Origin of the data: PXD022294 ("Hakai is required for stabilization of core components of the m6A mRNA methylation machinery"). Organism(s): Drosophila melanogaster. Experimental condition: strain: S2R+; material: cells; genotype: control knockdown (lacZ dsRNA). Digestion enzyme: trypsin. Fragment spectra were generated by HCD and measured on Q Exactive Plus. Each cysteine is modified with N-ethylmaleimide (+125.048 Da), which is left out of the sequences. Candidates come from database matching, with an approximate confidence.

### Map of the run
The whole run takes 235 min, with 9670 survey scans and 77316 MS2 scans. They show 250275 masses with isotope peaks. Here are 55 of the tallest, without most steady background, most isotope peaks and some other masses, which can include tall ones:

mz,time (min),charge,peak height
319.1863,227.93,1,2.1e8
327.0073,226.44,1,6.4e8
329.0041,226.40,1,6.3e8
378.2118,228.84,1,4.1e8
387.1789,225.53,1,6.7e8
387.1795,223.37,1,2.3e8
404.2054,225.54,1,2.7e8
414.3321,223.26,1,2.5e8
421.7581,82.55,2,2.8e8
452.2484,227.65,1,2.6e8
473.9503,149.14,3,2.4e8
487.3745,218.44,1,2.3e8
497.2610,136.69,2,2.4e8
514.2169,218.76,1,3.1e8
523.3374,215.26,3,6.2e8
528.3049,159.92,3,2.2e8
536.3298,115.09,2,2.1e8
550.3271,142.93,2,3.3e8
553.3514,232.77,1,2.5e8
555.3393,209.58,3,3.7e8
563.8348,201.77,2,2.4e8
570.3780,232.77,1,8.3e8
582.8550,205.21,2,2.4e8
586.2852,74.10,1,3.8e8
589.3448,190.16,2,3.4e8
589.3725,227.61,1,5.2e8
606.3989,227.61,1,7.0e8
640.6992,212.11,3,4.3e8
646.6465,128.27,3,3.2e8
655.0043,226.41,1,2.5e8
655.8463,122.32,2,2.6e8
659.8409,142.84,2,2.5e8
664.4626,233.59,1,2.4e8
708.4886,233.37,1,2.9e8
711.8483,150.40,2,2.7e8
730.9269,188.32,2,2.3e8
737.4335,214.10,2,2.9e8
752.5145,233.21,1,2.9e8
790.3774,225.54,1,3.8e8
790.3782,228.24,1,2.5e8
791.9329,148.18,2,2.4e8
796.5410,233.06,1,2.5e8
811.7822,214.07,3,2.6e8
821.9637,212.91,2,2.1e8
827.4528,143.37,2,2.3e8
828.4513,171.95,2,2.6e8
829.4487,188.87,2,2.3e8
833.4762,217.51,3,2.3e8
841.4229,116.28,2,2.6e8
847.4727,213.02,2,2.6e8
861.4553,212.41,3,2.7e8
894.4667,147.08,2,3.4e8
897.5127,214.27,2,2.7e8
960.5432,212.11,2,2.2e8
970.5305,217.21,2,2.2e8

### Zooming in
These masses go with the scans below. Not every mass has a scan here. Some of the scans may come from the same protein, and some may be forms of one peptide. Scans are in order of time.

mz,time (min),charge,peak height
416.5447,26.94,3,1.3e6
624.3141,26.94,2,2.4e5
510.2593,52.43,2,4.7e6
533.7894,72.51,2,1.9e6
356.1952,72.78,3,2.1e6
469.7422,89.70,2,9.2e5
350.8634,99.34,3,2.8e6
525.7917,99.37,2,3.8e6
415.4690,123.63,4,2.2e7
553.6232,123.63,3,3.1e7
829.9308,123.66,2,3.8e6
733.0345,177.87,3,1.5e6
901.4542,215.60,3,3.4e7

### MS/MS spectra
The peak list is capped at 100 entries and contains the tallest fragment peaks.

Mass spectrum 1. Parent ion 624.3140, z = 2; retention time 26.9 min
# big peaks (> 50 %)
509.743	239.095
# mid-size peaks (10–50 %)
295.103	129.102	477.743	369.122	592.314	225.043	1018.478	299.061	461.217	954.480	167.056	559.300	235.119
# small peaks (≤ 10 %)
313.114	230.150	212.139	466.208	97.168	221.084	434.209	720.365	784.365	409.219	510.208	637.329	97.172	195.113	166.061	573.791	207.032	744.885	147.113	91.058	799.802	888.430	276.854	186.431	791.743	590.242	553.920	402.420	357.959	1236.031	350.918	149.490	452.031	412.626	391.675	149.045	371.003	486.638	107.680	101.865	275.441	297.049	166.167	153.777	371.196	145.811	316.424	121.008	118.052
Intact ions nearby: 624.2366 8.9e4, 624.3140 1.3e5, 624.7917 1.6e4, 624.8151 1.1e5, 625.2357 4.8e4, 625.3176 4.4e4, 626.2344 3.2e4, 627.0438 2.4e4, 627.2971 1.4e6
Hits:
  TKPHM[Oxidation]VESFR (99%)
Interpreted peaks: 212.139: b2-H2O, 230.150: b2, 409.219: y3, 461.217: y7^2, 477.743: y8-CH4SO^2, 509.743: y8^2, 573.791: y9^2, 592.314: precursor-CH4SO^2, 637.329: y5, 720.365: y6-CH4SO, 784.365: y6, 954.480: y8-CH4SO, 1018.478: y8

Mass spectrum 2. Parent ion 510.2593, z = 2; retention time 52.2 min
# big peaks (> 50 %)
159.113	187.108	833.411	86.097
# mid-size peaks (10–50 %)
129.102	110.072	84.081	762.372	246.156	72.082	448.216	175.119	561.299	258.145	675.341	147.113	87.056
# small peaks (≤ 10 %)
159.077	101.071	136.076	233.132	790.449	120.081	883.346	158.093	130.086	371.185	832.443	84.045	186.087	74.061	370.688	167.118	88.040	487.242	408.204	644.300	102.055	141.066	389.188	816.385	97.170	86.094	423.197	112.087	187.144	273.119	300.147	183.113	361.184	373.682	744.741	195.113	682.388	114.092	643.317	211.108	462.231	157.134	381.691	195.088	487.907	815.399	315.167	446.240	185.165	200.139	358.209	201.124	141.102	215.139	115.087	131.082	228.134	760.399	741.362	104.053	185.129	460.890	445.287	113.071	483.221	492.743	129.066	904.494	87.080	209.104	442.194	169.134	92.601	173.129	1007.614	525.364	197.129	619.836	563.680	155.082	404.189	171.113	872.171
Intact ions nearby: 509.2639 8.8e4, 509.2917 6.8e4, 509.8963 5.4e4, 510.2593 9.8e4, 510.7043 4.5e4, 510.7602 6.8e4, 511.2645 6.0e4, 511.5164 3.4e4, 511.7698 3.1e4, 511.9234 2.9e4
Hits:
  SVASNLSDAR (99%)
Interpreted peaks: 72.082: V immonium, 86.097: L/I immonium, 87.056: N immonium, 88.040: D immonium, 112.087: R-NH3 immonium, 131.082: AS-CO internal, 141.066: AS-H2O internal, 158.093: y1-NH3, 159.077: AS internal, 159.113: a2, 171.113: VA internal, 173.129: LS-CO internal, 175.119: y1, 183.113: LS-H2O internal, 187.108: b2, 200.139: NL-CO internal, 201.124: LS internal, 228.134: NL internal, 246.156: y2, 258.145: b3, 273.119: ASN internal, 315.167: SNL internal, 361.184: y3, 381.691: y7^2, 408.204: y8-H2O^2, 442.194: b5-NH3, 448.216: y4, 561.299: y5, 675.341: y6, 762.372: y7, 815.399: y8-H2O, 816.385: y8-NH3, 833.411: y8

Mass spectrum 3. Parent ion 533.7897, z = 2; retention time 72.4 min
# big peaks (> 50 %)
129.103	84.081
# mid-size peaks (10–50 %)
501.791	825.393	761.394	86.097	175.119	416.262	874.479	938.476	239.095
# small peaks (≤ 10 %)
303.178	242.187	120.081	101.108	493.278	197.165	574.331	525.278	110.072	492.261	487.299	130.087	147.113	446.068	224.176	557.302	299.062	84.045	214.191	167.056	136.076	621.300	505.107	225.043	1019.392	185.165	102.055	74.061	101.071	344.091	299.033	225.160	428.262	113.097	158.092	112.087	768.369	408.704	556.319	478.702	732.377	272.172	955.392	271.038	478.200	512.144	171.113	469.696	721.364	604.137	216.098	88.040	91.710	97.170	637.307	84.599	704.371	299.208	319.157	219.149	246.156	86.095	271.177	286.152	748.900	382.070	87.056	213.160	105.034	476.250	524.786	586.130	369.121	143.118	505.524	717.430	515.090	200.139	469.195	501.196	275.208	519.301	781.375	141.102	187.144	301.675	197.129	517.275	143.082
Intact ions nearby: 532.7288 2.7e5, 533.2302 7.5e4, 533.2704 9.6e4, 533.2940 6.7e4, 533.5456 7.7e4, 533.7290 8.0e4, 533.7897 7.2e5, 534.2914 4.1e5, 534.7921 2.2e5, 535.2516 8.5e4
Hits:
  KIGFEAVM[Oxidation]R (99%)
Interpreted peaks: 84.045: E-H2O immonium, 84.081: K-NH3 immonium, 86.097: L/I immonium, 101.108: a1, 102.055: E immonium, 112.087: R-NH3 immonium, 120.081: F immonium, 158.092: y1-NH3, 175.119: y1, 214.191: a2, 224.176: b2-H2O, 225.160: b2-NH3, 242.187: b2, 299.208: b3, 428.262: b4-H2O, 492.261: y4, 501.791: precursor-CH4SO^2, 524.786: precursor-H2O^2, 525.278: precursor-NH3^2, 557.302: y5-CH4SO, 621.300: y5, 704.371: y6-CH4SO, 761.394: y7-CH4SO, 768.369: y6, 825.393: y7, 874.479: y8-CH4SO, 938.476: y8
Probably mixed in: CDM[Oxidation]SALQR, charge 2, m/z 532.73; its peaks: 303.178: y2, 344.091: b2, 416.262: y3, 487.299: y4, 574.331: y5, 721.364: y6

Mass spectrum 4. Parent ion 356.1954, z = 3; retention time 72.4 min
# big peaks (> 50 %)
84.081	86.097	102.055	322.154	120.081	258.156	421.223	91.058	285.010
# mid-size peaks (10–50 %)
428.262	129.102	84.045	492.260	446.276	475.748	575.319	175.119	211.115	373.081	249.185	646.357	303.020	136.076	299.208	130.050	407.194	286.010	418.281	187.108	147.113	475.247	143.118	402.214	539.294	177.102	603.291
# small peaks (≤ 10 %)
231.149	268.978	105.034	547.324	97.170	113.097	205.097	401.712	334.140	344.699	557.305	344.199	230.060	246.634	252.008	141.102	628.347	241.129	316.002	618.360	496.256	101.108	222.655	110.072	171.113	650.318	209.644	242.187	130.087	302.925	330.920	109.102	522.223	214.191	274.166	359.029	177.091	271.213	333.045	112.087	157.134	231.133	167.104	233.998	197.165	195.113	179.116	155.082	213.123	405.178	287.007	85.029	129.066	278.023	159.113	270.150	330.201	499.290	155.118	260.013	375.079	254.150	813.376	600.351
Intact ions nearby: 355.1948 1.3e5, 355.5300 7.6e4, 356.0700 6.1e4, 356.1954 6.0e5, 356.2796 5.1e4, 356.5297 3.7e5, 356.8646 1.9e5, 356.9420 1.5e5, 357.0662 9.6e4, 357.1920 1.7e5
Same neutral mass as scan 3, at another charge and at about the same time. Recurring here: that scan's b2, b3, y1 and y4.
Hits:
  KIGFEAVM[Oxidation]R (99%)
Interpreted peaks: 84.045: E-H2O immonium, 84.081: K-NH3 immonium, 86.097: L/I immonium, 101.108: a1, 102.055: E immonium, 112.087: R-NH3 immonium, 120.081: F immonium, 141.102: b3-H2O^2, 175.119: y1, 179.116: y3-CH4SO^2, 211.115: y3^2, 214.191: a2, 242.187: b2, 246.634: y4^2, 258.156: y2-CH4SO, 271.213: a3, 299.208: b3, 322.154: y2, 334.140: GFE internal, 405.178: GFEA internal, 418.281: a4, 421.223: y3, 428.262: b4-H2O, 446.276: b4, 492.260: y4, 547.324: a5, 557.305: b5-H2O, 575.319: b5, 603.291: y5-H2O, 618.360: a6, 628.347: b6-H2O, 646.357: b6

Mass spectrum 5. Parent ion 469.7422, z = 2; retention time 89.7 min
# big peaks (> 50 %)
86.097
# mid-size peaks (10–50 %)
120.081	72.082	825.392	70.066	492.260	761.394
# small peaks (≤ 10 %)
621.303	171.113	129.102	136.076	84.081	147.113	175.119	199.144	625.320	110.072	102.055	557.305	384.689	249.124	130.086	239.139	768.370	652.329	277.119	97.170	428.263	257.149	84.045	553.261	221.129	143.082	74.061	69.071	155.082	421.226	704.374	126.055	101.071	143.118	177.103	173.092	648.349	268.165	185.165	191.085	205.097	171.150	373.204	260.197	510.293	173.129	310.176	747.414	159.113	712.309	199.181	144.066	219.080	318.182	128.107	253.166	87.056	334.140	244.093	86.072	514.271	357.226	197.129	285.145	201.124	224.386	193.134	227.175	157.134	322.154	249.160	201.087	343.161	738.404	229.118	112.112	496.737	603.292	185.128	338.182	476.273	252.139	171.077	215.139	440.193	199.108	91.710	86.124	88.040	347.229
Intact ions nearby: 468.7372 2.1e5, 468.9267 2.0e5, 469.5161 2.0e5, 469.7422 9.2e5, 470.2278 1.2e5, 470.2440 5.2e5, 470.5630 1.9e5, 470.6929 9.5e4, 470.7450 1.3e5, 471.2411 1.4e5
Against scan 4, this peptide measures about 128.09 Da lighter. The peaks in common include scan 4's y1, y2, y3 and y4. Moved by the same mass: scan 4's b3 to 171.113 (b2 here), b4 to 318.182 (b3 here).
Hits:
  IGFEAVM[Oxidation]R (99%)
Interpreted peaks: 72.082: V immonium, 84.045: E-H2O immonium, 86.097: L/I immonium, 102.055: E immonium, 120.081: F immonium, 143.118: a2, 171.113: b2, 173.092: EA-CO internal, 175.119: y1, 177.103: GF-CO internal, 201.087: EA internal, 205.097: GF internal, 249.124: FE-CO internal, 277.119: FE internal, 318.182: b3, 322.154: y2, 334.140: GFE internal, 357.226: y3-CH4SO, 384.689: y6^2, 421.226: y3, 428.263: y4-CH4SO, 492.260: y4, 557.305: y5-CH4SO, 603.292: y5-H2O, 621.303: y5, 704.374: y6-CH4SO, 761.394: y7-CH4SO, 768.370: y6, 825.392: y7

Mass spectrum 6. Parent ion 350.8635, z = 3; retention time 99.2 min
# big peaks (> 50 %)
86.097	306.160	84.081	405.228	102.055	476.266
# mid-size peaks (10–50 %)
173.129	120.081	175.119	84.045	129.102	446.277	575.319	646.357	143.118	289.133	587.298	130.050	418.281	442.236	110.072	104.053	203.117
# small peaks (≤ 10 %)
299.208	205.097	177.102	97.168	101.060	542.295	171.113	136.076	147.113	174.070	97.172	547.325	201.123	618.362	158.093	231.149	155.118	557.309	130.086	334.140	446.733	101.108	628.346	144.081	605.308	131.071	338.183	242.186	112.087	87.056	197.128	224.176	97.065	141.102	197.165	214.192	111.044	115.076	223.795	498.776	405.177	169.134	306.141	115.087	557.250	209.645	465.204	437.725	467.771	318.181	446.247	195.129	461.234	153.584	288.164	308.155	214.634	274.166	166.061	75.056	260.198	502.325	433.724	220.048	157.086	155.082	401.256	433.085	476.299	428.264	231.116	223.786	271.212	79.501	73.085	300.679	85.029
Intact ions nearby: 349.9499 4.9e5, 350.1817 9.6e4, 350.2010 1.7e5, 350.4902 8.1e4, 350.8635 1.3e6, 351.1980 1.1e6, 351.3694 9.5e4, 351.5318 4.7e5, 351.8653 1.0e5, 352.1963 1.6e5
Relative to scan 4, the neutral mass is about 16.00 Da lighter. Shared peaks include scan 4's b2, b3, b4, b5, b6 and y1. Moved by the same mass, divided by the ion's charge: scan 4's y2 to 306.160, y3 to 405.228, y3^2 to 203.117, y4 to 476.266.
Hits:
  KIGFEAVMR (99%)
Interpreted peaks: 84.045: E-H2O immonium, 84.081: K-NH3 immonium, 86.097: L/I immonium, 101.108: a1, 102.055: E immonium, 104.053: M immonium, 112.087: R-NH3 immonium, 120.081: F immonium, 141.102: b3-H2O^2, 143.118: IG-CO internal, 153.584: y2^2, 158.093: y1-NH3, 171.113: IG internal, 175.119: y1, 177.102: GF-CO internal, 203.117: y3^2, 205.097: GF internal, 214.192: a2, 214.634: b4-H2O^2, 224.176: b2-H2O, 231.116: VM internal, 242.186: b2, 271.212: a3, 288.164: b5^2, 289.133: y2-NH3, 299.208: b3, 306.160: y2, 318.181: IGF internal, 334.140: GFE internal, 405.177: GFEA internal, 405.228: y3, 418.281: a4, 428.264: b4-H2O, 446.277: b4, 476.266: y4, 547.325: a5, 557.309: b5-H2O, 575.319: b5, 587.298: y5-H2O, 605.308: y5, 618.362: a6, 628.346: b6-H2O, 646.357: b6

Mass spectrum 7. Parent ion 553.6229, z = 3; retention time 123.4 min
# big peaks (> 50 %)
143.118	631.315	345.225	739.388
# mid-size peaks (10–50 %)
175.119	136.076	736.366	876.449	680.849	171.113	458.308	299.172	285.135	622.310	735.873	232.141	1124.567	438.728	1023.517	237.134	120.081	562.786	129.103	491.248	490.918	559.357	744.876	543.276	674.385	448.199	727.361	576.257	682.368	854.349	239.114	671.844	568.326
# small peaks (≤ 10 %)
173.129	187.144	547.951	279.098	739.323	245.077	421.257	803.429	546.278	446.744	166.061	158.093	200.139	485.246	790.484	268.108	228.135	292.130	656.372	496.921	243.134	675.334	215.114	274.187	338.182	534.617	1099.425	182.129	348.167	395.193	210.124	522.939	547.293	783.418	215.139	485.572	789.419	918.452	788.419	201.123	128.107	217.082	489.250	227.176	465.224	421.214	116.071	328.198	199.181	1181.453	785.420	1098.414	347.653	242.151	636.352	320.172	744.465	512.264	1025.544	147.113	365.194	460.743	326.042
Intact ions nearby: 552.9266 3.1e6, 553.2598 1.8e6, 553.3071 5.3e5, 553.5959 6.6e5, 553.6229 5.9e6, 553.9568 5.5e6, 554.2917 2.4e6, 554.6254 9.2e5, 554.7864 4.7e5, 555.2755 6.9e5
Hits:
  GLQVHTFHGNFFVR (99%)
Interpreted peaks: 120.081: F immonium, 143.118: a2, 158.093: y1-NH3, 171.113: b2, 175.119: y1, 200.139: QV-CO internal, 228.135: QV internal, 237.134: VH internal, 239.114: HT internal, 242.151: LQ internal, 274.187: y2, 299.172: b3, 320.172: VHT-H2O internal, 338.182: VHT internal, 365.194: QVH internal, 421.257: y3, 438.728: y7^2, 460.743: b8^2, 489.250: b9^2, 496.921: y12^3, 512.264: y8^2, 534.617: y13^3, 546.278: b10^2, 547.951: precursor-NH3^3, 562.786: y9^2, 568.326: y4, 622.310: y10-H2O^2, 631.315: y10^2, 636.352: b6, 671.844: y11-H2O^2, 680.849: y11^2, 682.368: y5, 735.873: y12-H2O^2, 736.366: y12-NH3^2, 739.388: y6, 744.876: y12^2, 783.418: b7, 876.449: y7, 1023.517: y8, 1124.567: y9
Probably mixed in: FHYQYDEDTILGR, charge 3, m/z 552.93; its peaks: 232.141: y2, 285.135: b2, 345.225: y3, 448.199: b3, 458.308: y4, 559.357: y5, 576.257: b4, 674.385: y6, 739.323: b5, 803.429: y7, 854.349: b6, 918.452: y8, 1098.414: b8

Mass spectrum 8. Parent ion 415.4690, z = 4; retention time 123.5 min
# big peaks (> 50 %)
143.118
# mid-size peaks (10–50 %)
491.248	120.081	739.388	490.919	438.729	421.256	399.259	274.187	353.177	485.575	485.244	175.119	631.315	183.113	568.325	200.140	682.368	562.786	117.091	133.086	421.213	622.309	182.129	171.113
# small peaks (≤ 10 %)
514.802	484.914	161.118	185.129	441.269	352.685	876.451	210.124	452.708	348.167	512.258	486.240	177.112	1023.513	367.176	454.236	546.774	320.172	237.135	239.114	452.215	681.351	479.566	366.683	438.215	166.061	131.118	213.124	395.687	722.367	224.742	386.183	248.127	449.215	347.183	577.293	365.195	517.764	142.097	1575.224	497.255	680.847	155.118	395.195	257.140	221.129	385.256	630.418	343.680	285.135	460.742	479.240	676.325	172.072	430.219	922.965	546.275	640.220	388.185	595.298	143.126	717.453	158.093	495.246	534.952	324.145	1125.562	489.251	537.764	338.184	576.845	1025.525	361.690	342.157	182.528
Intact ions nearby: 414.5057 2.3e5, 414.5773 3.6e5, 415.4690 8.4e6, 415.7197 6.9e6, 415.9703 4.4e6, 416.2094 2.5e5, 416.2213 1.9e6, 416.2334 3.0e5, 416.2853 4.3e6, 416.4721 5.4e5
Same neutral mass as scan 7, in a different charge state and at about the same time. Recurring here: scan 7's y6, y7, y7^2, y8, y8^2, y9^2, y10^2 and y11^2.
Hits:
  GLQVHTFHGNFFVR (99%)
Interpreted peaks: 120.081: F immonium, 143.118: a2, 158.093: y1-NH3, 171.113: b2, 172.072: GN internal, 175.119: y1, 237.135: VH internal, 239.114: HT internal, 257.140: FH-CO internal, 274.187: y2, 285.135: FH internal, 320.172: VHT-H2O internal, 338.184: VHT internal, 342.157: FHG internal, 365.195: QVH internal, 386.183: HTF internal, 421.213: y10^3, 421.256: y3, 430.219: y7-NH3^2, 438.729: y7^2, 454.236: y11^3, 460.742: b8^2, 489.251: b9^2, 512.258: y8^2, 537.764: b10-NH3^2, 546.275: b10^2, 562.786: y9^2, 568.325: y4, 622.309: y10-H2O^2, 631.315: y10^2, 680.847: y11^2, 681.351: y11^2 13C, 682.368: y5, 722.367: y6-NH3, 739.388: y6, 876.451: y7, 1023.513: y8

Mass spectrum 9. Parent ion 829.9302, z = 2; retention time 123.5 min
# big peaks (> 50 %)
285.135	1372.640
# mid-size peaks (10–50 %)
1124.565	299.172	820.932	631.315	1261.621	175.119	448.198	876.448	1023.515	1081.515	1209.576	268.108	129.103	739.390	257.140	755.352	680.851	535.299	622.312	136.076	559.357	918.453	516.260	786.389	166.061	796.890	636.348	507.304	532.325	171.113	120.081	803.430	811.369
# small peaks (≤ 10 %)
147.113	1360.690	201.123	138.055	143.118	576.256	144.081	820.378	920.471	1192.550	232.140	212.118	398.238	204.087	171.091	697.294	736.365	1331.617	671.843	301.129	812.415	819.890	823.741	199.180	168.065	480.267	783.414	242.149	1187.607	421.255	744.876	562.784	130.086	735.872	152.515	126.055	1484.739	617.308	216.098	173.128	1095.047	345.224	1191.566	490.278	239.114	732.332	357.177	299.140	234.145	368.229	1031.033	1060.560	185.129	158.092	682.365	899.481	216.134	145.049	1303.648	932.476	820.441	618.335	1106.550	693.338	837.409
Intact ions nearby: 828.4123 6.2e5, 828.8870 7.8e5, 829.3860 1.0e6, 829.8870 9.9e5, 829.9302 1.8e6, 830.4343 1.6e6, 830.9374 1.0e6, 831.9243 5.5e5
The same neutral mass as scan 7, at another charge and at about the same time. Recurring here: that scan's y6, y7, y8, y9, y9^2, y10^2, y11^2 and y12^2.
Hits:
  GLQVHTFHGNFFVR (99%)
Interpreted peaks: 120.081: F immonium, 143.118: a2, 158.092: y1-NH3, 171.113: b2, 175.119: y1, 239.114: HT internal, 242.149: LQ internal, 299.172: b3, 398.238: b4, 421.255: y3, 507.304: a5, 535.299: b5, 562.784: y9^2, 618.335: b6-H2O, 622.312: y10-H2O^2, 631.315: y10^2, 636.348: b6, 671.843: y11-H2O^2, 680.851: y11^2, 682.365: y5, 693.338: b12^2, 735.872: y12-H2O^2, 736.365: y12-NH3^2, 739.390: y6, 744.876: y12^2, 783.414: b7, 820.932: precursor-H2O^2, 876.448: y7, 920.471: b8, 1023.515: y8, 1106.550: y9-H2O, 1124.565: y9, 1261.621: y10, 1360.690: y11, 1484.739: b13
Probably mixed in: FHYQYDEDTILGR, charge 2, m/z 828.89; its peaks: 232.140: y2, 285.135: b2, 345.224: y3, 448.198: b3, 559.357: y5, 576.256: b4, 803.430: y7, 918.453: y8, 1081.515: y9, 1209.576: y10, 1372.640: y11

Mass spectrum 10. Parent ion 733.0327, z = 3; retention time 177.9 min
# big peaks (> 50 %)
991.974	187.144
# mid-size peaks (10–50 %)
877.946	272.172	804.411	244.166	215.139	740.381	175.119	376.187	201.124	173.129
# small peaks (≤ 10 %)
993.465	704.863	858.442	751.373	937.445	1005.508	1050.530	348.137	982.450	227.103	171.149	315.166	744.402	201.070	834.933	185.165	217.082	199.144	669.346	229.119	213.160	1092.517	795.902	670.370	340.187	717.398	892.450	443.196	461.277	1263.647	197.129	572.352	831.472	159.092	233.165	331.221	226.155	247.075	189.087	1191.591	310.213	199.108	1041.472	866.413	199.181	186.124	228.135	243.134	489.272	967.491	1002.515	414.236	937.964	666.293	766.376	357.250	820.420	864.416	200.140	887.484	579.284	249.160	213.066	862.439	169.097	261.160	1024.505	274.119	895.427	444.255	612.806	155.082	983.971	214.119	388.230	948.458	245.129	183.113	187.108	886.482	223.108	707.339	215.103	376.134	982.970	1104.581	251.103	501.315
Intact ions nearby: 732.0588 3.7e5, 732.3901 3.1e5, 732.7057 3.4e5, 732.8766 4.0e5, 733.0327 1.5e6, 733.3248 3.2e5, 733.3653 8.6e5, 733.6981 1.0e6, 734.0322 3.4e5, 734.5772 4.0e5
Hits:
  TICFQAALLYTNSEGERR (90%)
Interpreted peaks: 175.119: y1, 187.144: a2, 189.087: SE-CO internal, 197.129: b2-H2O, 215.139: b2, 217.082: SE internal, 331.221: y2, 348.137: CF-CO internal, 376.134: CF internal, 443.196: b3, 461.277: ALLY internal, 612.806: y10^2, 669.346: y11^2, 704.863: y12^2, 740.381: y13^2, 795.902: y14-NH3^2, 804.411: y14^2, 877.946: y15^2, 948.458: y8, 982.970: y16-H2O^2, 991.974: y16^2
Probably mixed in: EKDFSGTVVEVFNGDAINVR, charge 3, m/z 732.70; its peaks: 388.230: y3, 501.315: y4, 572.352: y5, 744.402: y7, 858.442: y8, 864.416: b8, 1005.508: y9, 1092.517: b10, 1104.581: y10, 1191.591: b11

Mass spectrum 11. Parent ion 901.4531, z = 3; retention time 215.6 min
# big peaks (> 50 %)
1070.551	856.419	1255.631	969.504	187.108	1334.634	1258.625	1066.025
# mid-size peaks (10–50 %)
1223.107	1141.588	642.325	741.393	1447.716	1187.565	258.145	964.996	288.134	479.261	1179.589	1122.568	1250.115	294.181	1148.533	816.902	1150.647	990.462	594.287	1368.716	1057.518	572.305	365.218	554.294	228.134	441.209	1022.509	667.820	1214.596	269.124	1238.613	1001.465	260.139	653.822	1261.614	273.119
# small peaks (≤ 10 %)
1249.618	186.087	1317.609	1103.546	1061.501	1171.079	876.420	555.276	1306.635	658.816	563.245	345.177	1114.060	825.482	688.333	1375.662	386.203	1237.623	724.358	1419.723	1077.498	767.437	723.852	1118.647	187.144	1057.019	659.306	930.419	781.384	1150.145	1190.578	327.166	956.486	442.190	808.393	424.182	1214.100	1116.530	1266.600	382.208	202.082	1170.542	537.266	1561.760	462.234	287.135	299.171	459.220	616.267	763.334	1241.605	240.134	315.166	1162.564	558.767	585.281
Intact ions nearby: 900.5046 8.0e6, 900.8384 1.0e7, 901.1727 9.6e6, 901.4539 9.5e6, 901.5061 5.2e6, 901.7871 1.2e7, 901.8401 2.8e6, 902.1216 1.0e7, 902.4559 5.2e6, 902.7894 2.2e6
Against scan 2, this peptide measures about 1682.83 Da heavier. Recurring here: that scan's b2 and b3. Shifted by that mass, divided by the ion's charge: that scan's y7^2 to 1223.107 (y22^2 here).
Hits:
  SVASNLSDARDAFINATIDVYNAFK (99%)
Interpreted peaks: 186.087: NA internal, 187.108: b2, 202.082: SN internal, 228.134: NL internal, 240.134: y4^2, 258.145: b3, 269.124: NAT-H2O internal, 273.119: ASN internal, 287.135: NAT internal, 294.181: y2, 299.171: INA internal, 315.166: SNL internal, 327.166: b4-H2O, 345.177: b4, 365.218: y3, 386.203: ASNL internal, 441.209: b5-H2O, 442.190: b5-NH3, 459.220: b5, 462.234: y4-NH3, 479.261: y4, 554.294: b6-H2O, 555.276: b6-NH3, 558.767: b11^2, 572.305: b6, 585.281: b12-H2O^2, 594.287: b12^2, 642.325: y5, 658.816: b13-H2O^2, 659.306: b13-NH3^2, 667.820: b13^2, 724.358: b14^2, 741.393: y6, 781.384: b15^2, 808.393: b16-NH3^2, 816.902: b16^2, 856.419: y7, 956.486: y17-NH3^2, 964.996: y17^2, 969.504: y8, 1022.509: y18^2, 1057.019: y19-H2O^2, 1057.518: y19-NH3^2, 1066.025: y19^2, 1070.551: y9, 1103.546: b21-H2O^2, 1114.060: y20-NH3^2, 1116.530: b11, 1122.568: y20^2, 1141.588: y10, 1170.542: b12-NH3, 1171.079: y21-NH3^2, 1179.589: y21^2, 1187.565: b12, 1214.100: y22-H2O^2, 1214.596: y22-NH3^2, 1223.107: y22^2, 1237.623: y11-H2O, 1238.613: y11-NH3, 1249.618: y23-H2O^2, 1250.115: y23-NH3^2, 1255.631: y11, 1258.625: y23^2, 1306.635: a13, 1317.609: b13-NH3, 1334.634: b13, 1368.716: y12, 1419.723: a14, 1447.716: b14, 1561.760: b15

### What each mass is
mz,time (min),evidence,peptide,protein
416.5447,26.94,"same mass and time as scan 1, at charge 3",TKPHM[Oxidation]VESFR,Sec24AB
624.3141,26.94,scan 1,TKPHM[Oxidation]VESFR,Sec24AB
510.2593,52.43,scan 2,SVASNLSDAR,Sec24AB
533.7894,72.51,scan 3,KIGFEAVM[Oxidation]R,Sec24AB
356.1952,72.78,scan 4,KIGFEAVM[Oxidation]R,Sec24AB
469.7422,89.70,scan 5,IGFEAVM[Oxidation]R,Sec24AB
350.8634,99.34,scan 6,KIGFEAVMR,Sec24AB
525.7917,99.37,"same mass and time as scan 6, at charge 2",KIGFEAVMR,Sec24AB
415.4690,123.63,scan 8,GLQVHTFHGNFFVR,Sec24AB
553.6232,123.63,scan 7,GLQVHTFHGNFFVR,Sec24AB
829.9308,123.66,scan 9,GLQVHTFHGNFFVR,Sec24AB
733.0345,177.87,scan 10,TICFQAALLYTNSEGERR,Sec24AB
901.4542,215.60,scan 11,SVASNLSDARDAFINATIDVYNAFK,Sec24AB

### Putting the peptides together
- Scans 1, 2, 3, 4, 5, 6, 7, 8, 9, 10 and 11: 7 peptides of Secretory 24AB, isoform A (Sec24AB, A1Z813). These scans cover residues 803-812, 822-830, 836-849, 880-897 and 935-959 of its 1184 residues.